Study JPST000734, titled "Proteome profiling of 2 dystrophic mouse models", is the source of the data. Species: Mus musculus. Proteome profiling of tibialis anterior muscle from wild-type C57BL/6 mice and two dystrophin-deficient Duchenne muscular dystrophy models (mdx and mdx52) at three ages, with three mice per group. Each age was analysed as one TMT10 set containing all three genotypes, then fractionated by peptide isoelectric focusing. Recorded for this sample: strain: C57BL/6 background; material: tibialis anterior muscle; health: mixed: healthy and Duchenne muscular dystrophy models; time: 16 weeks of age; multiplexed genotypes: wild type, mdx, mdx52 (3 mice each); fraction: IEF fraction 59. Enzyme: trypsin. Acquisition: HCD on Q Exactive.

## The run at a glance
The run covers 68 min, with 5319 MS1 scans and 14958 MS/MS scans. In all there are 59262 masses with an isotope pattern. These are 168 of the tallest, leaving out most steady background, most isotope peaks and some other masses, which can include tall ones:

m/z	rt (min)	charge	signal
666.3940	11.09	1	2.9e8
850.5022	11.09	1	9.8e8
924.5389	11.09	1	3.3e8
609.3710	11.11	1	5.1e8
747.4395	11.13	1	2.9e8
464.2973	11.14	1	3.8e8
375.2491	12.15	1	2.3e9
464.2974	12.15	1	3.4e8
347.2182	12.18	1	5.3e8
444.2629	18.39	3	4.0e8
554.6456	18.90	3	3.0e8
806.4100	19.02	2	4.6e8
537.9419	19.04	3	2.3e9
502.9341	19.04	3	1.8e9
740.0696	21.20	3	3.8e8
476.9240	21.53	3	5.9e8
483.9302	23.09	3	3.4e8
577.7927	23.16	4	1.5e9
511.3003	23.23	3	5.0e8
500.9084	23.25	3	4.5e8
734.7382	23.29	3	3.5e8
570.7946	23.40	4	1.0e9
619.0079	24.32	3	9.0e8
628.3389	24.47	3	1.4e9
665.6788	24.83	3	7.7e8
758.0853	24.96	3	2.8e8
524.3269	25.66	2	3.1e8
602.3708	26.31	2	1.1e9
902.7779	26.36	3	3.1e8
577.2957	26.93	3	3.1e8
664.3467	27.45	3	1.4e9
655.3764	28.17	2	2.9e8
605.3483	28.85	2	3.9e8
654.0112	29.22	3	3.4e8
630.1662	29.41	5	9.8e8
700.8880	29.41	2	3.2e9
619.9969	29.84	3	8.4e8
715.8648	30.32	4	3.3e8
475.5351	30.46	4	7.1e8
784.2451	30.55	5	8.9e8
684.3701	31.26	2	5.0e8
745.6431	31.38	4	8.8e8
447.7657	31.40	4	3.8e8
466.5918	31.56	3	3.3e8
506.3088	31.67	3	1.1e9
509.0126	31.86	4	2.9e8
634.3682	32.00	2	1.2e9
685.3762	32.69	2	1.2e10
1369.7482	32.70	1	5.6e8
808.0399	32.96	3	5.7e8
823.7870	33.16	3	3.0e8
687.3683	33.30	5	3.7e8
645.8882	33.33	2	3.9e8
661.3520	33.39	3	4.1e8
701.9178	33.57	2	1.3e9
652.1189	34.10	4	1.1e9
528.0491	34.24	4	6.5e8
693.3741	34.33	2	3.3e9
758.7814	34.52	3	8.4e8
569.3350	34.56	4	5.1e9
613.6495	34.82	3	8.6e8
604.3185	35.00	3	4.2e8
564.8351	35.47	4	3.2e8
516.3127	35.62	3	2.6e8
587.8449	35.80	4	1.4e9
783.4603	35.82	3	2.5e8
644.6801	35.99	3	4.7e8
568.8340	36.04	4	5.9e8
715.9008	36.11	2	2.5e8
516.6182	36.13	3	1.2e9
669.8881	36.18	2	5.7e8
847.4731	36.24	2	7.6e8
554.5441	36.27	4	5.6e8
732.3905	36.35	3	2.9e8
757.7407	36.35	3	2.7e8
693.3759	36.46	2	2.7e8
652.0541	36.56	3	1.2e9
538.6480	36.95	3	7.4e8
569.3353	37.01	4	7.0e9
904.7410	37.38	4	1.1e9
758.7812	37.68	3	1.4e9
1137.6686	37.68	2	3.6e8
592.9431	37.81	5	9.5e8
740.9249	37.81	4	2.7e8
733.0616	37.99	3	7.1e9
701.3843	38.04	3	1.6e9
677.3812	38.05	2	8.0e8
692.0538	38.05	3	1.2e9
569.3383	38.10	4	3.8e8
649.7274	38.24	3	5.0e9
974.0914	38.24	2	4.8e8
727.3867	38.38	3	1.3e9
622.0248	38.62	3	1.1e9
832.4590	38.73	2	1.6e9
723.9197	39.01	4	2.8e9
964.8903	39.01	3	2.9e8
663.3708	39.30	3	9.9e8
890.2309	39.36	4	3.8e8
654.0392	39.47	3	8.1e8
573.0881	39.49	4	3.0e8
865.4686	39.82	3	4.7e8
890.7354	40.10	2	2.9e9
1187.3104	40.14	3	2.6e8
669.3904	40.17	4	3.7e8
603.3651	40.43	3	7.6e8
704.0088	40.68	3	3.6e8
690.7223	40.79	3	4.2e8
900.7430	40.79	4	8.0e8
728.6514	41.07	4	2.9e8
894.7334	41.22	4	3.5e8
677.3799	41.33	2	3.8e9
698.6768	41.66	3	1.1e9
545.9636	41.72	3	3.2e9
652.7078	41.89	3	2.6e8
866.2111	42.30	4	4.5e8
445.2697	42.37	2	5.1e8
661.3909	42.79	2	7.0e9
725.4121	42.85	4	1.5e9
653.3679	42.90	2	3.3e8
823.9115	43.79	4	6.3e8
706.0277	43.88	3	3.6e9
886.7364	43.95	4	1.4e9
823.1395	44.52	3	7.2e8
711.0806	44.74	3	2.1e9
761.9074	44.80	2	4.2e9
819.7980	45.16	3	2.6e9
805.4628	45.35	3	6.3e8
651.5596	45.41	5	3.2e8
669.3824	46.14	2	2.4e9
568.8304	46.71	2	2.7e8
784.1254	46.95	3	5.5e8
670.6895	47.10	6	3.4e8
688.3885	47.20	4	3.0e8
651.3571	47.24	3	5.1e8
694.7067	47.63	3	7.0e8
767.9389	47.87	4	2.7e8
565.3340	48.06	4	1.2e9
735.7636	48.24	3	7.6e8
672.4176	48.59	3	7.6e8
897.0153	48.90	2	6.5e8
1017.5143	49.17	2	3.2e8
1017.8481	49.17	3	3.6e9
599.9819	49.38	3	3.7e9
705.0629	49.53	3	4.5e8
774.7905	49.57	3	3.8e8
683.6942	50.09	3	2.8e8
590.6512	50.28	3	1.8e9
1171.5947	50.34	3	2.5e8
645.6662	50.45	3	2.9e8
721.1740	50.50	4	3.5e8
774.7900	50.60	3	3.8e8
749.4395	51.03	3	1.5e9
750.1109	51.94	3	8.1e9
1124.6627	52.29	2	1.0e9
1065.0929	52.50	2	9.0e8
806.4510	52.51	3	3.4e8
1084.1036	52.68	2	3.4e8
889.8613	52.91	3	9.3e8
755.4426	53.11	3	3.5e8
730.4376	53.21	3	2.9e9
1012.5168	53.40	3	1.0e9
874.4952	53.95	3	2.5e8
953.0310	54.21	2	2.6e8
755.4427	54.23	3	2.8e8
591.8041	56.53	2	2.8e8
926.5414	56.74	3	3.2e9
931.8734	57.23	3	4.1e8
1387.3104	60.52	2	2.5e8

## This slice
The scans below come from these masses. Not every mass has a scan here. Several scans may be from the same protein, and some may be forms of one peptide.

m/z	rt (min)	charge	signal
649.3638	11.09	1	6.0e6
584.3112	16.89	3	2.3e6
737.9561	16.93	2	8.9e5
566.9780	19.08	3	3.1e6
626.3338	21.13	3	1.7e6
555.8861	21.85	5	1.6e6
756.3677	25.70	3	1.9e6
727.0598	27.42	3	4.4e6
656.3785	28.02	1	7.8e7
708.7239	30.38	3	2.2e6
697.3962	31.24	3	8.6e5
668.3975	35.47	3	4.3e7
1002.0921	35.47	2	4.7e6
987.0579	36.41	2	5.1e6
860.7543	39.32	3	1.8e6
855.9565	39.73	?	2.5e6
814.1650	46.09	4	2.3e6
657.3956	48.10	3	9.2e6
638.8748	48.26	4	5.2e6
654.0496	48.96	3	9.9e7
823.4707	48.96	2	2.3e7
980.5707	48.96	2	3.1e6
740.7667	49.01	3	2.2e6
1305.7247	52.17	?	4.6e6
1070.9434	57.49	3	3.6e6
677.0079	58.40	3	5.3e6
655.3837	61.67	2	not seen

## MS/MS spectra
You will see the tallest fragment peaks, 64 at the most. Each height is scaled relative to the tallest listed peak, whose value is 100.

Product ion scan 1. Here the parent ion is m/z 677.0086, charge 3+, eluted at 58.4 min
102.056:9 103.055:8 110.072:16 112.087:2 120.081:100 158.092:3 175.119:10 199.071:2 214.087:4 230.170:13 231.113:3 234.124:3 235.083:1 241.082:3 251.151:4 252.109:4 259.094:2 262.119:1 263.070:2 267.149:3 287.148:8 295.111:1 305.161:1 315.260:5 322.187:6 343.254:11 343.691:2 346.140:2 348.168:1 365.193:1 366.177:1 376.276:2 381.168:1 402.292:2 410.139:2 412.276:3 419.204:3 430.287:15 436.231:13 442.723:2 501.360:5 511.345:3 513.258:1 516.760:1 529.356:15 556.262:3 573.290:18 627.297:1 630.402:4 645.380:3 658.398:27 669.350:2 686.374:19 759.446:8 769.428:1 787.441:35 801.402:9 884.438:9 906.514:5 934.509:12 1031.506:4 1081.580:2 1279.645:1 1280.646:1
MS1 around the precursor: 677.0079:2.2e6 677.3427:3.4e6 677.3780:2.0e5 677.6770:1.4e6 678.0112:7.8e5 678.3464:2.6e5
Peak assignments:
175.119	y1 +R
322.187	y2 +F
436.231	y3 +N
573.290	y4 +H
287.148	y4^2+
686.374	y5 +L
343.691	y5^2+
801.402	y6 +D
343.254	b1 +(tmt)-L
430.287	b2 +S
529.356	b3 +V
658.398	b4 +E
787.441	b5 +E
934.509	b6 +F
1081.580	b7 +F
158.092	y1-NH3
305.161	y2-NH3
419.204	y3-NH3
556.262	y4-NH3
669.350	y5-NH3
884.438	y7-CH4SO
1031.506	y8-CH4SO
412.276	b2-H2O
511.345	b3-H2O
769.428	b5-H2O
1279.645	b9-CH4SO
315.260	a1
402.292	a2
501.360	a3
630.402	a4
759.446	a5
906.514	a6
234.124	int NF-CO
241.082	int EE-H2O
251.151	int LH
252.109	int HN
259.094	int EE
262.119	int NF
263.070	int M(ox)D
295.111	int FM(ox)
365.193	int LHN
366.177	int DLH
410.139	int FM(ox)D
102.056	imm(E)
110.072	imm(H)
112.087	imm(R-NH3)
120.081	imm(F)
230.170	intact tag
1280.646	b9-CH4SO isotope
Possible peptides:
- (tmt)-LSVEEFFM(ox)DLHNFR - 99%
Protein: Protein diaphanous homolog 1 (Diaph1, O08808)

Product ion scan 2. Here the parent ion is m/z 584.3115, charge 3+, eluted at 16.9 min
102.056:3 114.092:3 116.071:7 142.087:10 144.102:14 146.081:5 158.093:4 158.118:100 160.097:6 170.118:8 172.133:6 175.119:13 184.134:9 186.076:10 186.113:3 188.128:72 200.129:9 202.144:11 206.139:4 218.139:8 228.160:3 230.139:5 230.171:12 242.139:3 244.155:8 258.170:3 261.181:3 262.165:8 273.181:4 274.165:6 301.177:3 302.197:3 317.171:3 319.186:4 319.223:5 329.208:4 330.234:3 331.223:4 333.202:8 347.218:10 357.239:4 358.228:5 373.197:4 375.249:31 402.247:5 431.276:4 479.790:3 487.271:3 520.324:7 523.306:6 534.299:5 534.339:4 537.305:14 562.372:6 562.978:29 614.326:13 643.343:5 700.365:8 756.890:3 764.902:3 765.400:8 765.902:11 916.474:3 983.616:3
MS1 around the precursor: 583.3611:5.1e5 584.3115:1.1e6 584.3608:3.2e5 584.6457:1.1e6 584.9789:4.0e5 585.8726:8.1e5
Peak assignments:
175.119	y1 +R
402.247	y3 +NL
358.228	b1 +(tmt)-Q
487.271	b2 +E
479.790	b4^2+ +NK(tmt)
537.305	b5^2+ +D
158.093	y1-NH3
614.326	y5-CH4SO
330.234	a1
562.978	parent-CH4SO^3+
102.056	imm(E)
230.171	intact tag
Possible peptides:
- (tmt)-QENK(tmt)DM(ox)ENLR - 90%
Protein: Kinectin (Ktn1, Q61595)

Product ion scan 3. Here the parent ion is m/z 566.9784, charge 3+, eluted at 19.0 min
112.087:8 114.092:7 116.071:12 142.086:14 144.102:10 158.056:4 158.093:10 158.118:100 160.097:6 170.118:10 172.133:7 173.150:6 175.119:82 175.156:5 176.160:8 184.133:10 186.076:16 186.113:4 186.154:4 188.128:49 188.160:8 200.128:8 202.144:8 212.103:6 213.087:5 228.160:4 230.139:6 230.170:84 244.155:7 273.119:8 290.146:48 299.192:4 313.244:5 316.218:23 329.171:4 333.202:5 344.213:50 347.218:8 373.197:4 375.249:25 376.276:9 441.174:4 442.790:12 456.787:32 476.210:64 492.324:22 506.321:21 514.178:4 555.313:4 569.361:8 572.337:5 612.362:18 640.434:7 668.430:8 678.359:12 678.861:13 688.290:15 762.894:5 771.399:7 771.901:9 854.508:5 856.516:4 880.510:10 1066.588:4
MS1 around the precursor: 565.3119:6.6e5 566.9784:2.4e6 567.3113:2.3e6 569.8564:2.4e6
Peak assignments:
175.119	y1 +R
290.146	y2 +D
476.210	y4 +GE
688.290	y6 +PD
678.359	y10^2+
344.213	b1 +(tmt)-N
555.313	b3 +PN
456.787	b4^2+ +K(tmt)
506.321	b5^2+ +V
612.362	b7^2+ +PD
158.093	y1-NH3
273.119	y2-NH3
316.218	a1
514.178	int PDGED
569.361	int PNK(tmt)
668.430	int PNK(tmt)V
880.510	int PNK(tmt)VPD
112.087	imm(R-NH3)
230.170	intact tag
678.861	y10^2+ isotope
Possible peptides:
- (tmt)-NPNK(tmt)VPDGEDR - 99%
Protein: Reticulon-3 (Rtn3, Q9ES97)

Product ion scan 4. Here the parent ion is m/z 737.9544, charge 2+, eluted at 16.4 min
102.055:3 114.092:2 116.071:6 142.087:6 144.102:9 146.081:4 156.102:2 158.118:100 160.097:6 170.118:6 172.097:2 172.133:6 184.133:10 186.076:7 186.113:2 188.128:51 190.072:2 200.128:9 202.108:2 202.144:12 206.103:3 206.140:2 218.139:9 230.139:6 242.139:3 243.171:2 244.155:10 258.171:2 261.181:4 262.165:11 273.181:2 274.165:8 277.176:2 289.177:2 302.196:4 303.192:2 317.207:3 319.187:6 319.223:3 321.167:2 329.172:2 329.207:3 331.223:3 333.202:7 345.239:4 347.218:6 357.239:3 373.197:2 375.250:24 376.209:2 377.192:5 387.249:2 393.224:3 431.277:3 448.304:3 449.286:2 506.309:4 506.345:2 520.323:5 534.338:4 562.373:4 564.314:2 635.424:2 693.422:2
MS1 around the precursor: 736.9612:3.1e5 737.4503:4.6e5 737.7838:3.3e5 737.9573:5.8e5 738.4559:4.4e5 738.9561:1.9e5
Peak assignments: none made
Possible peptides: no peptide assigned

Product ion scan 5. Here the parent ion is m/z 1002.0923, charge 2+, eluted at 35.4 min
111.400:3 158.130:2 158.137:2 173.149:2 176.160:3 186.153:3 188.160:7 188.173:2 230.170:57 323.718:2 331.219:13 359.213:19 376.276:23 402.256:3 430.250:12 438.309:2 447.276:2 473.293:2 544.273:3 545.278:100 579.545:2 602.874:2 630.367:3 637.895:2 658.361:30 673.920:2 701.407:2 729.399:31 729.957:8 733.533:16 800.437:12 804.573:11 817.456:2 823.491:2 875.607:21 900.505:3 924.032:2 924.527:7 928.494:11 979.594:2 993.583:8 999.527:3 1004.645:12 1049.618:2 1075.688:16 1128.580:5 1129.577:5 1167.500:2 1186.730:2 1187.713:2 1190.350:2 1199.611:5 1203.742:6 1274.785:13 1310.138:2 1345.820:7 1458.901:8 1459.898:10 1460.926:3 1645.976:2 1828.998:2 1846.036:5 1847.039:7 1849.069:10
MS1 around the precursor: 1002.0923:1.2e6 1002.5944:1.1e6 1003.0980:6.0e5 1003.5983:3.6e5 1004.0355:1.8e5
Peak assignments:
376.276	y1 +K(tmt)
733.533	y2 +K(tmt)
804.573	y3 +A
875.607	y4 +A
1004.645	y5 +E
1075.688	y6 +A
1203.742	y7 +Q
1274.785	y8 +A
637.895	y8^2+
1345.820	y9 +A
1458.901	y10 +L
729.957	y10^2+
359.213	b1 +(tmt)-E
430.250	b2 +A
545.278	b3 +D
658.361	b4 +L
729.399	b5 +A
800.437	b6 +A
928.494	b7 +Q
999.527	b8 +A
1128.580	b9 +E
1199.611	b10 +A
1186.730	y7-NH3
331.219	a1
402.256	a2
630.367	a4
701.407	a5
900.505	a7
993.583	parent-NH3^2+
230.170	intact tag
1129.577	b9 isotope
1459.898	y10 isotope
Possible peptides:
- (tmt)-EADLAAQAEAAK(tmt)K(tmt) - 99%
Protein: Large ribosomal subunit protein uL11m (Mrpl11, Q9CQF0)

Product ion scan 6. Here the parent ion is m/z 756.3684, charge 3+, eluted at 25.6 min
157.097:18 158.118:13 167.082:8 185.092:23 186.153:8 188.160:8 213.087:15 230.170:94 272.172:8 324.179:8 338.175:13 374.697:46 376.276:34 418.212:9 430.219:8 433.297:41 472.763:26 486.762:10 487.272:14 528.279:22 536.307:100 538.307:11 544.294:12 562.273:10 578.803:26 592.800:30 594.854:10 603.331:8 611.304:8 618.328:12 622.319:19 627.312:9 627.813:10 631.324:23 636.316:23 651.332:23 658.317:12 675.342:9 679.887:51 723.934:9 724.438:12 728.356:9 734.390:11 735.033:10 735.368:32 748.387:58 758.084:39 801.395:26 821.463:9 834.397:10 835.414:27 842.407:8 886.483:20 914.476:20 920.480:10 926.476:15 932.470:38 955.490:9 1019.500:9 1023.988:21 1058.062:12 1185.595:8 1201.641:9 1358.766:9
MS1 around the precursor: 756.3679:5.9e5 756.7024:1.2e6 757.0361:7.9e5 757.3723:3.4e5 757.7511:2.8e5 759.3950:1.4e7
Peak assignments:
376.276	y1 +K(tmt)
536.307	y2 +C(cam)
651.332	y3 +D
748.387	y4 +P
374.697	y4^2+
835.414	y5 +S
418.212	y5^2+
932.470	y6 +P
1019.500	y7 +S
675.342	b3 +(tmt)-C(cam)RE
338.175	b3^2+
430.219	b5^2+ +PS
486.762	b6^2+ +L
658.317	b3-NH3
842.407	b5-NH3
955.490	b6-NH3
735.033	parent-CH4SO^3+
230.170	intact tag
Possible peptides:
- (tmt)-C(cam)REPSLM(ox)ESPSPDC(cam)K(tmt) - 99%
Protein: Protein Smaug homolog 1 (Samd4a, Q8CBY1)

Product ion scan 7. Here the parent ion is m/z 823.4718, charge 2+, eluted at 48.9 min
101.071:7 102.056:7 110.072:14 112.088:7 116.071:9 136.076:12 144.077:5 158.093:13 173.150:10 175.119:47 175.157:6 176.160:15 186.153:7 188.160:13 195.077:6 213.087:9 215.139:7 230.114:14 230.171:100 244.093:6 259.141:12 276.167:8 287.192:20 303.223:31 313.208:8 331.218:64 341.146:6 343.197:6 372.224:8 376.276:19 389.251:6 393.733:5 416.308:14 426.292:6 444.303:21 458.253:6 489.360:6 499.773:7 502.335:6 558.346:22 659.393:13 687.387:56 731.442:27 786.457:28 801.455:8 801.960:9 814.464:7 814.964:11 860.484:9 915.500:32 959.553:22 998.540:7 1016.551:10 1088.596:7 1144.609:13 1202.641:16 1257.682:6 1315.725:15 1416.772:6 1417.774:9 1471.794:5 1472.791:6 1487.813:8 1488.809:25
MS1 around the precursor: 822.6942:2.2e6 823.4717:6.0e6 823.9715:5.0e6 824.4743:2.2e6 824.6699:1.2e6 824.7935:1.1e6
Peak assignments:
175.119	y1 +R
276.167	y2 +T
389.251	y3 +L
502.335	y4 +I
731.442	y6 +TQ
860.484	y7 +E
959.553	y8 +V
1088.596	y9 +E
1202.641	y10 +N
1315.725	y11 +I
331.218	b1 +(tmt)-T
444.303	b2 +I
558.346	b3 +N
687.387	b4 +E
786.457	b5 +V
915.500	b6 +E
1016.551	b7 +T
1144.609	b8 +Q
1257.682	b9 +I
158.093	y1-NH3
259.141	y2-NH3
372.224	y3-NH3
426.292	b2-H2O
998.540	b7-H2O
303.223	a1
416.308	a2
659.393	a4
814.464	parent-H2O^2+
814.964	parent-NH3^2+
215.139	int LT
230.114	int TQ
244.093	int NE
343.197	int TQI
101.071	imm(Q)
102.056	imm(E)
112.088	imm(R-NH3)
230.171	intact tag
Possible peptides:
- (tmt)-TINEVETQILTR - 99%
Protein: Alpha-actinin-2 (Actn2, Q9JI91)

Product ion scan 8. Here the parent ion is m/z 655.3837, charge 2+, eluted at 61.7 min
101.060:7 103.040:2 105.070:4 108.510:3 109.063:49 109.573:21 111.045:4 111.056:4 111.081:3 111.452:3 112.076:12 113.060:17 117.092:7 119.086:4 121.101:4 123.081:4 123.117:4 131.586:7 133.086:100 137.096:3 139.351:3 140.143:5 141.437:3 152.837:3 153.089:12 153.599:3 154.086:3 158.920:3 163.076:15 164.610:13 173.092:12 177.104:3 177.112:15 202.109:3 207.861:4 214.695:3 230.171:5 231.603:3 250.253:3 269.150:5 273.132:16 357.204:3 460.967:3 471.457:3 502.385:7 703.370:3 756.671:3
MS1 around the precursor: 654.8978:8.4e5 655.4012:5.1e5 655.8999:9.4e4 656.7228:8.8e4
Peak assignments: none made
Possible peptides: no confident match

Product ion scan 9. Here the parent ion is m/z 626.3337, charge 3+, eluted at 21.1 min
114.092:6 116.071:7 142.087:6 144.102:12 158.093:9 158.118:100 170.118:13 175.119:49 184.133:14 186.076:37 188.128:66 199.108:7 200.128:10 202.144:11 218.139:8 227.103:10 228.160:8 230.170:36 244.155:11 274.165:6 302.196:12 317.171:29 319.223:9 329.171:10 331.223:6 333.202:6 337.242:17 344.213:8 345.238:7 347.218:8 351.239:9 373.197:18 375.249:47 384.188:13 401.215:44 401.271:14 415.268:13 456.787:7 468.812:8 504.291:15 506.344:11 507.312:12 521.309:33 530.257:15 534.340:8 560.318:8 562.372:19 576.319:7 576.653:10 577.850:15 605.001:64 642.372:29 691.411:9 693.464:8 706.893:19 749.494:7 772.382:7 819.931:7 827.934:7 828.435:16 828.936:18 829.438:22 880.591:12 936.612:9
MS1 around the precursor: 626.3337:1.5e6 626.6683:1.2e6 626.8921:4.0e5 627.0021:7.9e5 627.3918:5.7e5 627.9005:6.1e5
Peak assignments:
175.119	y1 +R
401.215	y3 +PE
530.257	y4 +E
772.382	y6 +IE
344.213	b1 +(tmt)-N
351.239	b2^2+ +K(tmt)
415.268	b3^2+ +Q
158.093	y1-NH3
384.188	y3-NH3
605.001	parent-CH4SO^3+
230.170	intact tag
Possible peptides:
- (tmt)-NK(tmt)QM(ox)EIEEPER - 99%
Protein: Sodium channel protein type 4 subunit alpha (Scn4a, Q9ER60)

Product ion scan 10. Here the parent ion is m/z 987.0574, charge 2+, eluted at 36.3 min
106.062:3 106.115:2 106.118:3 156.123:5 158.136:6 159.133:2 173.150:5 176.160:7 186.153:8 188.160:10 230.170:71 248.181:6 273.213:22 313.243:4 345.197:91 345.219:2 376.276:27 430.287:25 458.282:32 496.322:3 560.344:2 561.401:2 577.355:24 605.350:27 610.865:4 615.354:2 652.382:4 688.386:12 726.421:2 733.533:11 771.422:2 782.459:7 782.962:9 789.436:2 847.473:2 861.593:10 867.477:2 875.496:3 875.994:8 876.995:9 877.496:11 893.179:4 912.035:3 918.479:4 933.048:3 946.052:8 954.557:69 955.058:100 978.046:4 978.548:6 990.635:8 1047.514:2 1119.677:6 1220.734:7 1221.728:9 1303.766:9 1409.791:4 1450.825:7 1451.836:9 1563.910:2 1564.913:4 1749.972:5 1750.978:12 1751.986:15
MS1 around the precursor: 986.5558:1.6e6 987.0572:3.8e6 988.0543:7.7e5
Peak assignments:
376.276	y1 +K(tmt)
733.533	y2 +K(tmt)
861.593	y3 +Q
990.635	y4 +E
1119.677	y5 +E
560.344	y5^2+
1220.734	y6 +T
610.865	y6^2+
345.197	b1 +(tmt)-D
458.282	b2 +I
605.350	b3 +F
1303.766	y7-CH4SO
1450.825	y8-CH4SO
1563.910	y9-CH4SO
688.386	b4-CH4SO
789.436	b5-CH4SO
918.479	b6-CH4SO
1047.514	b7-CH4SO
430.287	a2
577.355	a3
954.557	parent-CH4SO^2+
978.046	parent-NH3^2+
230.170	intact tag
955.058	parent-CH4SO^2+ isotope
978.548	parent-NH3^2+ isotope
1221.728	y6 isotope
1451.836	y8-CH4SO isotope
1564.913	y9-CH4SO isotope
Possible peptides:
- (tmt)-DIFM(ox)TEEQK(tmt)K(tmt) isolated at M+1 - 99%
Protein: Sodium channel protein type 4 subunit alpha (Scn4a, Q9ER60) (or a close relative)

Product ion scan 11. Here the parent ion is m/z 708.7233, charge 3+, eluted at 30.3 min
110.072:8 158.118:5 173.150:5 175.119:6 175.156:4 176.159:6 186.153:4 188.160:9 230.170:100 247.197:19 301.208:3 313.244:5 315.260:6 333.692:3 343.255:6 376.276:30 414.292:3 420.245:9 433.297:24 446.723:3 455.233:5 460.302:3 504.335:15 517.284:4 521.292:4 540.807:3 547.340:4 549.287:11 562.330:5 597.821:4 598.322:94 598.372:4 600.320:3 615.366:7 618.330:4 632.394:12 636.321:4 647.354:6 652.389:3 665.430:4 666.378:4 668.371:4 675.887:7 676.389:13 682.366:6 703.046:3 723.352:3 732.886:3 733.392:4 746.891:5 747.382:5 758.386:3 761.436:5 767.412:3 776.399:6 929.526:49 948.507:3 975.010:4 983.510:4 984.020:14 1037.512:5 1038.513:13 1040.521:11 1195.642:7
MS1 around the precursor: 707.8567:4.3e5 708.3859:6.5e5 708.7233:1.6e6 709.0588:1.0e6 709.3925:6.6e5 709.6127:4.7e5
Peak assignments:
376.276	y1 +K(tmt)
433.297	y2 +G
504.335	y3 +A
632.394	y4 +Q
761.436	y5 +E
929.526	y7 +PA
420.245	b1 +(tmt)-W(kyn)
549.287	b2 +E
636.321	b3 +S
723.352	b4 +S
540.807	b5^2+ +K(tmt)
1195.642	b6 +D
598.322	b6^2+
682.366	b8^2+ +PA
746.891	b9^2+ +E
615.366	y4-NH3
521.292	a2
703.046	parent-NH3^3+
647.354	int SSK(tmt)D
230.170	intact tag
Possible peptides:
- (tmt)-W(kyn)ESSK(tmt)DPAEQAGK(tmt) - 90%
Protein: Eukaryotic translation initiation factor 4 gamma 3 (Eif4g3, Q80XI3)

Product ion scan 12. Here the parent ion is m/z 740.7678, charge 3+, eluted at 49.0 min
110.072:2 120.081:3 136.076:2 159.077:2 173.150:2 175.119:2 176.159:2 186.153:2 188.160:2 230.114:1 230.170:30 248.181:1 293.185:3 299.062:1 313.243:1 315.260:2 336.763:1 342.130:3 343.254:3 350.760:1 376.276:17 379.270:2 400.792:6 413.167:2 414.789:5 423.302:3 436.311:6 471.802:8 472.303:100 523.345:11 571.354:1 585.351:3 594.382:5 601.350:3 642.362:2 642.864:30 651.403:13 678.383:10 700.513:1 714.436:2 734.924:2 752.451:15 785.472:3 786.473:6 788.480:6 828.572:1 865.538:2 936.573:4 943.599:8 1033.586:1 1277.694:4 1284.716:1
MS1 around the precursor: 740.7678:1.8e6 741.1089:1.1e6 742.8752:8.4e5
Peak assignments:
376.276	y1 +K(tmt)
523.345	y2 +F
594.382	y3 +A
651.403	y4 +G
752.451	y5 +T
865.538	y6 +I
936.573	y7 +A
1277.694	y10 +PED
343.254	b1 +(tmt)-L
700.513	b2 +K(tmt)
350.760	b2^2+
379.270	b3^2+ +G
828.572	b4 +A
414.789	b4^2+
943.599	b5 +D
472.303	b5^2+
585.351	b7^2+ +PE
1284.716	b8 +D
642.864	b8^2+
678.383	b9^2+ +A
734.924	b10^2+ +I
1033.586	y8-H2O
315.260	a1
159.077	int TG
230.114	int TGA
342.130	int DPE
413.167	int ADPE
601.350	int K(tmt)GAD
120.081	imm(F)
230.170	intact tag
Possible peptides:
- (tmt)-LK(tmt)GADPEDAITGAFK(tmt) - 75%
- other - 25%

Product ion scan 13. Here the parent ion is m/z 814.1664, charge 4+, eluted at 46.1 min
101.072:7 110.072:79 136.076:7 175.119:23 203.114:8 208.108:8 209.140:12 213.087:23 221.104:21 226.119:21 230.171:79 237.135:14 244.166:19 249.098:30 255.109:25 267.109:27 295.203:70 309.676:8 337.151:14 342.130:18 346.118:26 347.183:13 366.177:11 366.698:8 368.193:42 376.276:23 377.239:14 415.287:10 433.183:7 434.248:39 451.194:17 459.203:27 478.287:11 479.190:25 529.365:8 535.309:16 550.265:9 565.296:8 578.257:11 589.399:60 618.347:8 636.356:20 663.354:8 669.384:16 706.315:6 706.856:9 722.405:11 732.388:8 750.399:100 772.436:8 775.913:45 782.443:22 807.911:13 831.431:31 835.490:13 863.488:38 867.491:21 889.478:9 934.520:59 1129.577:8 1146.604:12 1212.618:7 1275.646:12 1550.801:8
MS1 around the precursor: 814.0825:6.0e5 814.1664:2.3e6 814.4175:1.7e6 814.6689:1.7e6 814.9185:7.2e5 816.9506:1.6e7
Peak assignments:
175.119	y1 +R
589.399	y3 +GK(tmt)
295.203	y3^2+
867.491	y5 +YD
434.248	y5^2+
1129.577	y7 +FD
565.296	y7^2+
807.911	y11^2+
377.239	b1 +(tmt)-F
478.287	b2 +T
535.309	b3 +G
636.356	b4 +T
750.399	b5 +N
863.488	b6 +I
934.520	b7 +A
1146.604	b9 +PD
1275.646	b10 +E
706.856	b11^2+ +H
1212.618	y8-CH4SO
775.913	y11-CH4SO^2+
618.347	b4-H2O
732.388	b5-H2O
722.405	a5
835.490	a6
209.140	int HV-CO
213.087	int PD
226.119	int QP
237.135	int HV
249.098	int EH-H2O
267.109	int EH
342.130	int PDE
366.177	int EHV
415.287	int GK(tmt)
479.190	int PDEH
578.257	int PDEHV
706.315	int PDEHVQ
101.072	imm(Q)
110.072	imm(H)
136.076	imm(Y)
230.171	intact tag
Possible peptides:
- (tmt)-FTGTNIAPDEHVQPQLM(ox)FDYDGK(tmt)R - 99%
Protein: Pre-mRNA-splicing factor SLU7 (Slu7, Q8BHJ9)

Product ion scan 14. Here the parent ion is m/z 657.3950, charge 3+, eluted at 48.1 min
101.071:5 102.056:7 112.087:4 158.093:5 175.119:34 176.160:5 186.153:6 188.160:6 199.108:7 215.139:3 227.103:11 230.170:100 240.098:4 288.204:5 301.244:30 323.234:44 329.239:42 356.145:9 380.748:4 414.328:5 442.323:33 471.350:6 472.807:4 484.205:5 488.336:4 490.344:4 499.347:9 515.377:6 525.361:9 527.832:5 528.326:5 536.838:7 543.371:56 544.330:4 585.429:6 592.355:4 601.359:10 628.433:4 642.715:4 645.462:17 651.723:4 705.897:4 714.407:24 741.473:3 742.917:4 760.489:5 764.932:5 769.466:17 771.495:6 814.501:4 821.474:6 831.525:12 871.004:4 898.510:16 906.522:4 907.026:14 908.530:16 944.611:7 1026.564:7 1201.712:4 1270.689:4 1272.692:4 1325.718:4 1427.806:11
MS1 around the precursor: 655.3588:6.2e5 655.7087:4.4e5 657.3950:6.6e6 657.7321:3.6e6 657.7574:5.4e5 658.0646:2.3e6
Peak assignments:
175.119	y1 +R
288.204	y2 +L
645.462	y3 +K(tmt)
323.234	y3^2+
760.489	y4 +D
380.748	y4^2+
831.525	y5 +A
944.611	y6 +L
472.807	y6^2+
536.838	y7^2+ +Q
1201.712	y8 +E
601.359	y8^2+
1427.806	y10 +PE
714.407	y10^2+
764.932	y11^2+ +T
821.474	y12^2+ +L
329.239	b1 +(tmt)-V
442.323	b2 +L
543.371	b3 +T
769.466	b5 +PE
898.510	b6 +E
1026.564	b7 +Q
1325.718	b10 +LAD
158.093	y1-NH3
628.433	y3-NH3
814.501	y5-NH3
527.832	y7-H2O^2+
528.326	y7-NH3^2+
592.355	y8-H2O^2+
705.897	y10-NH3^2+
525.361	b3-H2O
301.244	a1
414.328	a2
515.377	a3
741.473	a5
651.723	parent-NH3^3+
199.108	int TP
215.139	int LT
227.103	int PE
356.145	int PEE
471.350	int K(tmt)L
484.205	int PEEQ
544.330	int ADK(tmt)
101.071	imm(Q)
102.056	imm(E)
112.087	imm(R-NH3)
230.170	intact tag
Possible peptides:
- (tmt)-VLTPEEQLADK(tmt)LR - 99%
Protein: Eukaryotic translation initiation factor 3 subunit J-A (Eif3j1, Q3UGC7) (or a close relative)

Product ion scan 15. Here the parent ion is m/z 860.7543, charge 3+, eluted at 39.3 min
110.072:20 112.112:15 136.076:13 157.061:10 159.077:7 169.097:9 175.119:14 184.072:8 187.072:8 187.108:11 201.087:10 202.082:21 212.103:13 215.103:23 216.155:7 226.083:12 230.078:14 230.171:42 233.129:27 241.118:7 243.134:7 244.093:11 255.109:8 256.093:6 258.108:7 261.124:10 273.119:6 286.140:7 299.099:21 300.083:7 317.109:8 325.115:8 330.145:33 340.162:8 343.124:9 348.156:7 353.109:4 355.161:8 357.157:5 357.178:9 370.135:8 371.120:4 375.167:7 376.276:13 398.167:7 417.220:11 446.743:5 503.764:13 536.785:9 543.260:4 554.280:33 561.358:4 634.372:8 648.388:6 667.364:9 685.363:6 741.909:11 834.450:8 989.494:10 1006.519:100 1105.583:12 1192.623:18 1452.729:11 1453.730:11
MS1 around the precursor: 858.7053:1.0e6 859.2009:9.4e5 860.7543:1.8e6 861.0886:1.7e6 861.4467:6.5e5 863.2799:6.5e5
Peak assignments:
175.119	y1 +R
417.220	y3 +QN
554.280	y4 +H
667.364	y5 +I
1006.519	y8 +PNQ
503.764	y8^2+
1105.583	y9 +V
1192.623	y10 +S
1452.729	y12 +PY
215.103	b2 +VD
989.494	y8-NH3
398.167	b4-H2O
187.108	a2
255.109	int NSA-H2O
258.108	int AEG
273.119	int NSA
286.140	int EGV
299.099	int DNS-H2O
317.109	int DNS
330.145	int PYS-H2O
340.162	int PNQ
348.156	int PYS
357.178	int IEN
375.167	int NPY
110.072	imm(H)
136.076	imm(Y)
1453.730	y12 isotope
Possible peptides:
- VDNSAEGVIENPYSVPNQIHQNR - 90%
Protein: Isoform 3 of Titin (Ttn, A2ASS6-3)

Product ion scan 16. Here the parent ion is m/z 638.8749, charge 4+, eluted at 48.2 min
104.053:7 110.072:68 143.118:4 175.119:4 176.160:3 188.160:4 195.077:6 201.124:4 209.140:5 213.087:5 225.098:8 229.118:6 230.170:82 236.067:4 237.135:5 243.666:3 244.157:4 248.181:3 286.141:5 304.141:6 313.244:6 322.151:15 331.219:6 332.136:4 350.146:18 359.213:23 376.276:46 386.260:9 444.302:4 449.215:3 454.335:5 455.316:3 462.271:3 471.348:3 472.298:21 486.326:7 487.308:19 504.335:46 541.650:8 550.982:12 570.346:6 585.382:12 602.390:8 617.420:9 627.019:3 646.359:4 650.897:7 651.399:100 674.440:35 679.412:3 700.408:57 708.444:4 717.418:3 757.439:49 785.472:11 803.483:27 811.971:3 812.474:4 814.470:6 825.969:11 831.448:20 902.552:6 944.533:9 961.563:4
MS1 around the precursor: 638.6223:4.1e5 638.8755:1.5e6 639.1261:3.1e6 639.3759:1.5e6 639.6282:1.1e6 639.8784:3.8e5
Peak assignments:
376.276	y1 +K(tmt)
504.335	y2 +Q
617.420	y3 +I
674.440	y4 +G
803.483	y5 +E
902.552	y6 +V
359.213	b1 +(tmt)-E
472.298	b2 +I
585.382	b3 +I
700.408	b4 +D
831.448	b5 +M
944.533	b6 +I
651.399	b7^2+ +K(tmt)
757.439	b9^2+ +PD
825.969	b10^2+ +H
550.982	b10^3+
627.019	b12^3+ +VE
486.326	y2-H2O
487.308	y2-NH3
244.157	y2-NH3^2+
785.472	y5-H2O
331.219	a1
444.302	a2
201.124	int ID-CO
209.140	int HV-CO
213.087	int PD
229.118	int ID
237.135	int HV
286.141	int VEG
350.146	int PDH
449.215	int PDHV
455.316	int K(tmt)P
471.348	int IK(tmt)
570.346	int K(tmt)PD
602.390	int MIK(tmt)
717.418	int DMIK(tmt)
104.053	imm(M)
110.072	imm(H)
230.170	intact tag
Possible peptides:
- (tmt)-EIIDMIK(tmt)PDHVEGIQK(tmt) - 99%
Protein: Kinectin (Ktn1, Q61595)

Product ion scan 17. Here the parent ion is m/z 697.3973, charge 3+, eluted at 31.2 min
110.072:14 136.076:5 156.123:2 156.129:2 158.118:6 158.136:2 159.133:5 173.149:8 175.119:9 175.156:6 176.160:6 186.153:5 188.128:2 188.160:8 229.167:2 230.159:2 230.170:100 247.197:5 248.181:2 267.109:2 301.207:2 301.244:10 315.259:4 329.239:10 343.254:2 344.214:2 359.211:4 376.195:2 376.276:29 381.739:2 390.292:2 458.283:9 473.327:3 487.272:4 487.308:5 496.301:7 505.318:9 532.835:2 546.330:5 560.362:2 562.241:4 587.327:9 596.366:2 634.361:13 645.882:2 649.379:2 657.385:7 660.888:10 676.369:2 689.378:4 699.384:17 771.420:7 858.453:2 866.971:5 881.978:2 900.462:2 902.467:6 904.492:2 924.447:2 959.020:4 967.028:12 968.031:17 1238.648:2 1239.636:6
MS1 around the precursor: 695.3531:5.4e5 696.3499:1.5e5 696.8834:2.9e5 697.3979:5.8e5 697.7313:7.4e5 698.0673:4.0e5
Peak assignments:
376.276	y1 +K(tmt)
505.318	y2 +E
634.361	y3 +E
771.420	y4 +H
900.462	y5 +E
329.239	b1 +(tmt)-V
458.283	b2 +E
587.327	b3 +E
546.330	b5^2+ +FK(tmt)
487.308	y2-H2O
301.244	a1
110.072	imm(H)
230.170	intact tag
Possible peptides:
- (tmt)-VEEFK(tmt)VEHEEK(tmt) - 99%
Protein: Isoform 3 of Titin (Ttn, A2ASS6-3)

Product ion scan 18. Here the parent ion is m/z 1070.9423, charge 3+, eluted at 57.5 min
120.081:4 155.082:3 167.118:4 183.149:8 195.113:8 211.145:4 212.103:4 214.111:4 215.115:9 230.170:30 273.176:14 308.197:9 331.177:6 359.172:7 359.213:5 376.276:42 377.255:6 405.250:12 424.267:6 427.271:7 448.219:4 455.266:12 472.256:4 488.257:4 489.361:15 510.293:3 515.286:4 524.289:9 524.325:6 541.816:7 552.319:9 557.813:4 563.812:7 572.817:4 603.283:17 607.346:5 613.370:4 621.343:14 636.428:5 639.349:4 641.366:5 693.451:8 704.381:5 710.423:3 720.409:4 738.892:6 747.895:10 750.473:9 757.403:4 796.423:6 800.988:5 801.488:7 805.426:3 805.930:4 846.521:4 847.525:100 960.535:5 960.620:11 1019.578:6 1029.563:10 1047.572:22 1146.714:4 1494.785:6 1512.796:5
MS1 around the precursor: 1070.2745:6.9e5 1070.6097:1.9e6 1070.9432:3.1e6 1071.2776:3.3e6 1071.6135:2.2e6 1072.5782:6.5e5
Peak assignments:
376.276	y1 +K(tmt)
489.361	y2 +I
636.428	y3 +F
693.451	y4 +G
750.473	y5 +G
847.525	y6 +P
424.267	y6^2+
1146.714	y9 +SVI
800.988	y13^2+
359.213	b1 +(tmt)-E
488.257	b2 +E
603.283	b3 +D
960.535	b4 +K(tmt)
1047.572	b5 +S
524.289	b5^2+
572.817	b6^2+ +P
621.343	b7^2+ +P
1512.796	b10 +PSS
805.426	b11^2+ +P
472.256	b4-NH3^2+
1029.563	b5-H2O
515.286	b5-H2O^2+
563.812	b6-H2O^2+
704.381	b9-H2O^2+
1494.785	b10-H2O
747.895	b10-H2O^2+
796.423	b11-H2O^2+
1019.578	a5
155.082	int PG
167.118	int PP-CO
183.149	int PL-CO
195.113	int PP
211.145	int PL
212.103	int PGG
308.197	int PPL
359.172	int PGGF
405.250	int PPPL
455.266	int PPLF
552.319	int PPPLF
639.349	int PPPLFS
641.366	int PPLFSV
120.081	imm(F)
230.170	intact tag
801.488	y13^2+ isotope
805.930	b11^2+ isotope
Possible peptides:
- (tmt)-EEDK(tmt)SPPPSSPPPLFSVIPGGFIK(tmt) isolated at M+1 - 99%
Protein: Myosin XVIIIb (Myo18b, E9PV66)

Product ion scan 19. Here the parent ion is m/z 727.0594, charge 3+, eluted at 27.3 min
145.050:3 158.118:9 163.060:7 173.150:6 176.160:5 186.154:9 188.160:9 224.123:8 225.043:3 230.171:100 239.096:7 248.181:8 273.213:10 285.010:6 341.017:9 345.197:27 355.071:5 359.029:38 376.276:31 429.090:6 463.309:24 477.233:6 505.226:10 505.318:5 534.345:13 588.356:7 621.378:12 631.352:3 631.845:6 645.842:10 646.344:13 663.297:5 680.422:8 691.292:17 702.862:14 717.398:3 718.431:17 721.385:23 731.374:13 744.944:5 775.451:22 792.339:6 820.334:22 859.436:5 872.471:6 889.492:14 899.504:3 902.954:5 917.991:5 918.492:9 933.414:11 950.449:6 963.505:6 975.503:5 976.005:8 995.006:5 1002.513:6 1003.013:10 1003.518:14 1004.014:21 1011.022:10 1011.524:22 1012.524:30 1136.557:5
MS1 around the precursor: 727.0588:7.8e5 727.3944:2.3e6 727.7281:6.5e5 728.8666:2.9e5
Peak assignments:
376.276	y1 +K(tmt)
463.309	y2 +S
534.345	y3 +A
621.378	y4 +S
718.431	y5 +P
775.451	y6 +G
889.492	y7 +N
680.422	y9^2+ +LK(tmt)
744.944	y10^2+ +E
917.991	y13^2+ +C(cam)GE
345.197	b1 +(tmt)-D
505.226	b2 +C(cam)
691.292	b4 +GE
820.334	b5 +E
933.414	b6 +L
645.842	b7^2+ +K(tmt)
702.862	b8^2+ +N
731.374	b9^2+ +G
872.471	y7-NH3
477.233	a2
663.297	a4
792.339	a5
721.385	parent-NH3^3+
230.171	intact tag
646.344	b7^2+ isotope
918.492	y13^2+ isotope
Possible peptides:
- (tmt)-DC(cam)GEELK(tmt)NGPSASK(tmt) - 99%
Protein: Tenascin XB (Tnxb, A0A5F8MPH8)

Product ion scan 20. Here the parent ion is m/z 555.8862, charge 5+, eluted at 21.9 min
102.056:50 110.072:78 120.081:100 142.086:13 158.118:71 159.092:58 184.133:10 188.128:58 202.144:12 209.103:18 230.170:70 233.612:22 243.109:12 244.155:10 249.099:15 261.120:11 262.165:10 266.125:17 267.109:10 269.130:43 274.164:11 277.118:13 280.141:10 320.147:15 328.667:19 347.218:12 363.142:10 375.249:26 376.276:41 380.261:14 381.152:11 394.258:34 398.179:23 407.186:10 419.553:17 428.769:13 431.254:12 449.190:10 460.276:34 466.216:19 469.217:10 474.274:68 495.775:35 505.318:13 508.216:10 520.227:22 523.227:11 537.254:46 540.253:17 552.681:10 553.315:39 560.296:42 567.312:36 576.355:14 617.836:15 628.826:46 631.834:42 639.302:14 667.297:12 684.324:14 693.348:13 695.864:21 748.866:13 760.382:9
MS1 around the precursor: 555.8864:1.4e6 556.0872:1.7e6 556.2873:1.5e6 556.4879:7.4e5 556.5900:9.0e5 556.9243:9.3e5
Peak assignments:
376.276	y1 +K(tmt)
505.318	y2 +E
576.355	y3 +A
431.254	y5^2+ +RE
495.775	y6^2+ +E
560.296	y7^2+ +E
628.826	y8^2+ +H
419.553	y8^3+
693.348	y9^2+ +E
394.258	b3^2+ +(tmt)-AK(tmt)E
474.274	b4^2+ +C(cam)
567.312	b5^2+ +W
631.834	b6^2+ +E
695.864	b7^2+ +Q
760.382	b8^2+ +E
244.155	y2-H2O^2+
748.866	y10-NH3^2+
102.056	imm(E)
110.072	imm(H)
159.092	imm(W)
230.170	intact tag
Possible peptides:
- (tmt)-AK(tmt)EC(cam)WEQEHEEREAEK(tmt) - 99%
Protein: Troponin I, slow skeletal muscle (Tnni1, Q9WUZ5)

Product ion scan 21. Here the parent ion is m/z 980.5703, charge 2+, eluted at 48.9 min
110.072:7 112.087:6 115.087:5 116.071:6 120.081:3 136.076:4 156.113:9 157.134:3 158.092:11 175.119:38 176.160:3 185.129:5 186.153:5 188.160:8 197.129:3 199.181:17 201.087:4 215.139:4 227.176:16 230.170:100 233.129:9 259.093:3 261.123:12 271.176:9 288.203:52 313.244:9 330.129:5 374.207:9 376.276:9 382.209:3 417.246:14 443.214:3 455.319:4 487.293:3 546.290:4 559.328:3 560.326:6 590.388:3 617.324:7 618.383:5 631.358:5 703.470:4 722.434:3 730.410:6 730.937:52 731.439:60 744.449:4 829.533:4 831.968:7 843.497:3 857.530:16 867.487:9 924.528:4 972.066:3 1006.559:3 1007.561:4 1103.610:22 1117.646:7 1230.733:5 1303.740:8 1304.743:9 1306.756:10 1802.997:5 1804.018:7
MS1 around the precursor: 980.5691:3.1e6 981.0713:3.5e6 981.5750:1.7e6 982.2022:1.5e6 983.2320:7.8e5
Peak assignments:
175.119	y1 +R
288.203	y2 +L
417.246	y3 +E
546.290	y4 +E
617.324	y5 +A
730.410	y6 +L
843.497	y7 +I
1006.559	y8 +Y
1103.610	y9 +P
730.937	y10^2+ +K(tmt)
831.968	y12^2+ +SD
867.487	y13^2+ +A
227.176	b2 +IL
857.530	b6
1117.646	b8 +PY
559.328	b8^2+
1230.733	b9 +I
158.092	y1-NH3
271.176	y2-NH3
199.181	a2
829.533	a6
972.066	parent-NH3^2+
157.134	int LA-CO
185.129	int LA
201.087	int AE
233.129	int PY-CO
259.093	int EE
261.123	int PY
330.129	int AEE
374.207	int PYI
443.214	int LAEE
455.319	int K(tmt)P
487.293	int PYIL
560.326	int SDK(tmt)
618.383	int K(tmt)PY
631.358	int ASDK(tmt)
112.087	imm(R-NH3)
136.076	imm(Y)
230.170	intact tag
731.439	y10^2+ isotope
Possible peptides:
- ILASDK(tmt)PYILAEELR - 99%
Protein: Alpha-actinin-2 (Actn2, Q9JI91)

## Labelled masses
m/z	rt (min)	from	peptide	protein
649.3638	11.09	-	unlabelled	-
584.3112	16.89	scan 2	(tmt)-QENK(tmt)DM(ox)ENLR	Ktn1
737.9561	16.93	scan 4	unlabelled	-
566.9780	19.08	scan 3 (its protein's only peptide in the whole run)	(tmt)-NPNK(tmt)VPDGEDR	Rtn3 (rests on one peptide)
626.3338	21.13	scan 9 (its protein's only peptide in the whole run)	(tmt)-NK(tmt)QM(ox)EIEEPER	Scn4a (rests on one peptide)
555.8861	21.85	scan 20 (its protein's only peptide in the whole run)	(tmt)-AK(tmt)EC(cam)WEQEHEEREAEK(tmt)	Tnni1 (rests on one peptide)
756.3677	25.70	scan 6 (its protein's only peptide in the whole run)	(tmt)-C(cam)REPSLM(ox)ESPSPDC(cam)K(tmt)	Samd4a (rests on one peptide)
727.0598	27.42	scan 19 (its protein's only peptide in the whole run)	(tmt)-DC(cam)GEELK(tmt)NGPSASK(tmt)	Tnxb (rests on one peptide)
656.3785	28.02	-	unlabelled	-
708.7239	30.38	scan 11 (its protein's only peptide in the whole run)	(tmt)-W(kyn)ESSK(tmt)DPAEQAGK(tmt)	Eif4g3 (rests on one peptide)
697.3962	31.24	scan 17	(tmt)-VEEFK(tmt)VEHEEK(tmt)	Ttn
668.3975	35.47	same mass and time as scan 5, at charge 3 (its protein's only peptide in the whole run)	(tmt)-EADLAAQAEAAK(tmt)K(tmt)	Mrpl11 (rests on one peptide)
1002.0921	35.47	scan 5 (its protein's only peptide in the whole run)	(tmt)-EADLAAQAEAAK(tmt)K(tmt)	Mrpl11 (rests on one peptide)
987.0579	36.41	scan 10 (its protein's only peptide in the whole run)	(tmt)-DIFM(ox)TEEQK(tmt)K(tmt) isolated at M+1	Scn4a (or a close relative) (rests on one peptide)
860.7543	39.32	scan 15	VDNSAEGVIENPYSVPNQIHQNR	Ttn
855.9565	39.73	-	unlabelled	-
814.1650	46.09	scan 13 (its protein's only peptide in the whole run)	(tmt)-FTGTNIAPDEHVQPQLM(ox)FDYDGK(tmt)R	Slu7 (rests on one peptide)
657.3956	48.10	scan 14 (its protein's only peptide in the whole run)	(tmt)-VLTPEEQLADK(tmt)LR	Eif3j1 (or a close relative) (rests on one peptide)
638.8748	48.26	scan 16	(tmt)-EIIDMIK(tmt)PDHVEGIQK(tmt)	Ktn1
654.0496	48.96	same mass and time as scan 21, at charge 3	ILASDK(tmt)PYILAEELR	Actn2
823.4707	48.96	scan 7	(tmt)-TINEVETQILTR	Actn2
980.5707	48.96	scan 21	ILASDK(tmt)PYILAEELR	Actn2
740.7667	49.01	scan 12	(tmt)-LK(tmt)GADPEDAITGAFK(tmt) (uncertain)	-
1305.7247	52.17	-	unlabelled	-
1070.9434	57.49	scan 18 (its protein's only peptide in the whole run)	(tmt)-EEDK(tmt)SPPPSSPPPLFSVIPGGFIK(tmt) isolated at M+1	Myo18b (rests on one peptide)
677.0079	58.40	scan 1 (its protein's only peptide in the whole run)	(tmt)-LSVEEFFM(ox)DLHNFR	Diaph1 (rests on one peptide)
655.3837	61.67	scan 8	unlabelled	-

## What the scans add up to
- Scans 2 and 16: 2 peptides of Kinectin (Ktn1, Q61595). These scans cover residues 253-268 and 1170-1179 of its 1327 residues.
- Scans 7 and 21: 2 peptides of Alpha-actinin-2 (Actn2, Q9JI91). These scans cover residues 734-745 and 837-851 of its 894 residues.
- Scans 9 and 10: 2 peptides of Sodium channel protein type 4 subunit alpha (Scn4a, Q9ER60). These scans cover residues 42-52 and 1303-1312 of its 1841 residues. 1 of the peptides could also come from a close relative.
- Scans 15 and 17: 2 peptides of Isoform 3 of Titin (Ttn, A2ASS6-3). These scans cover residues 3722-3744 and 3876-3886 of its 5508 residues.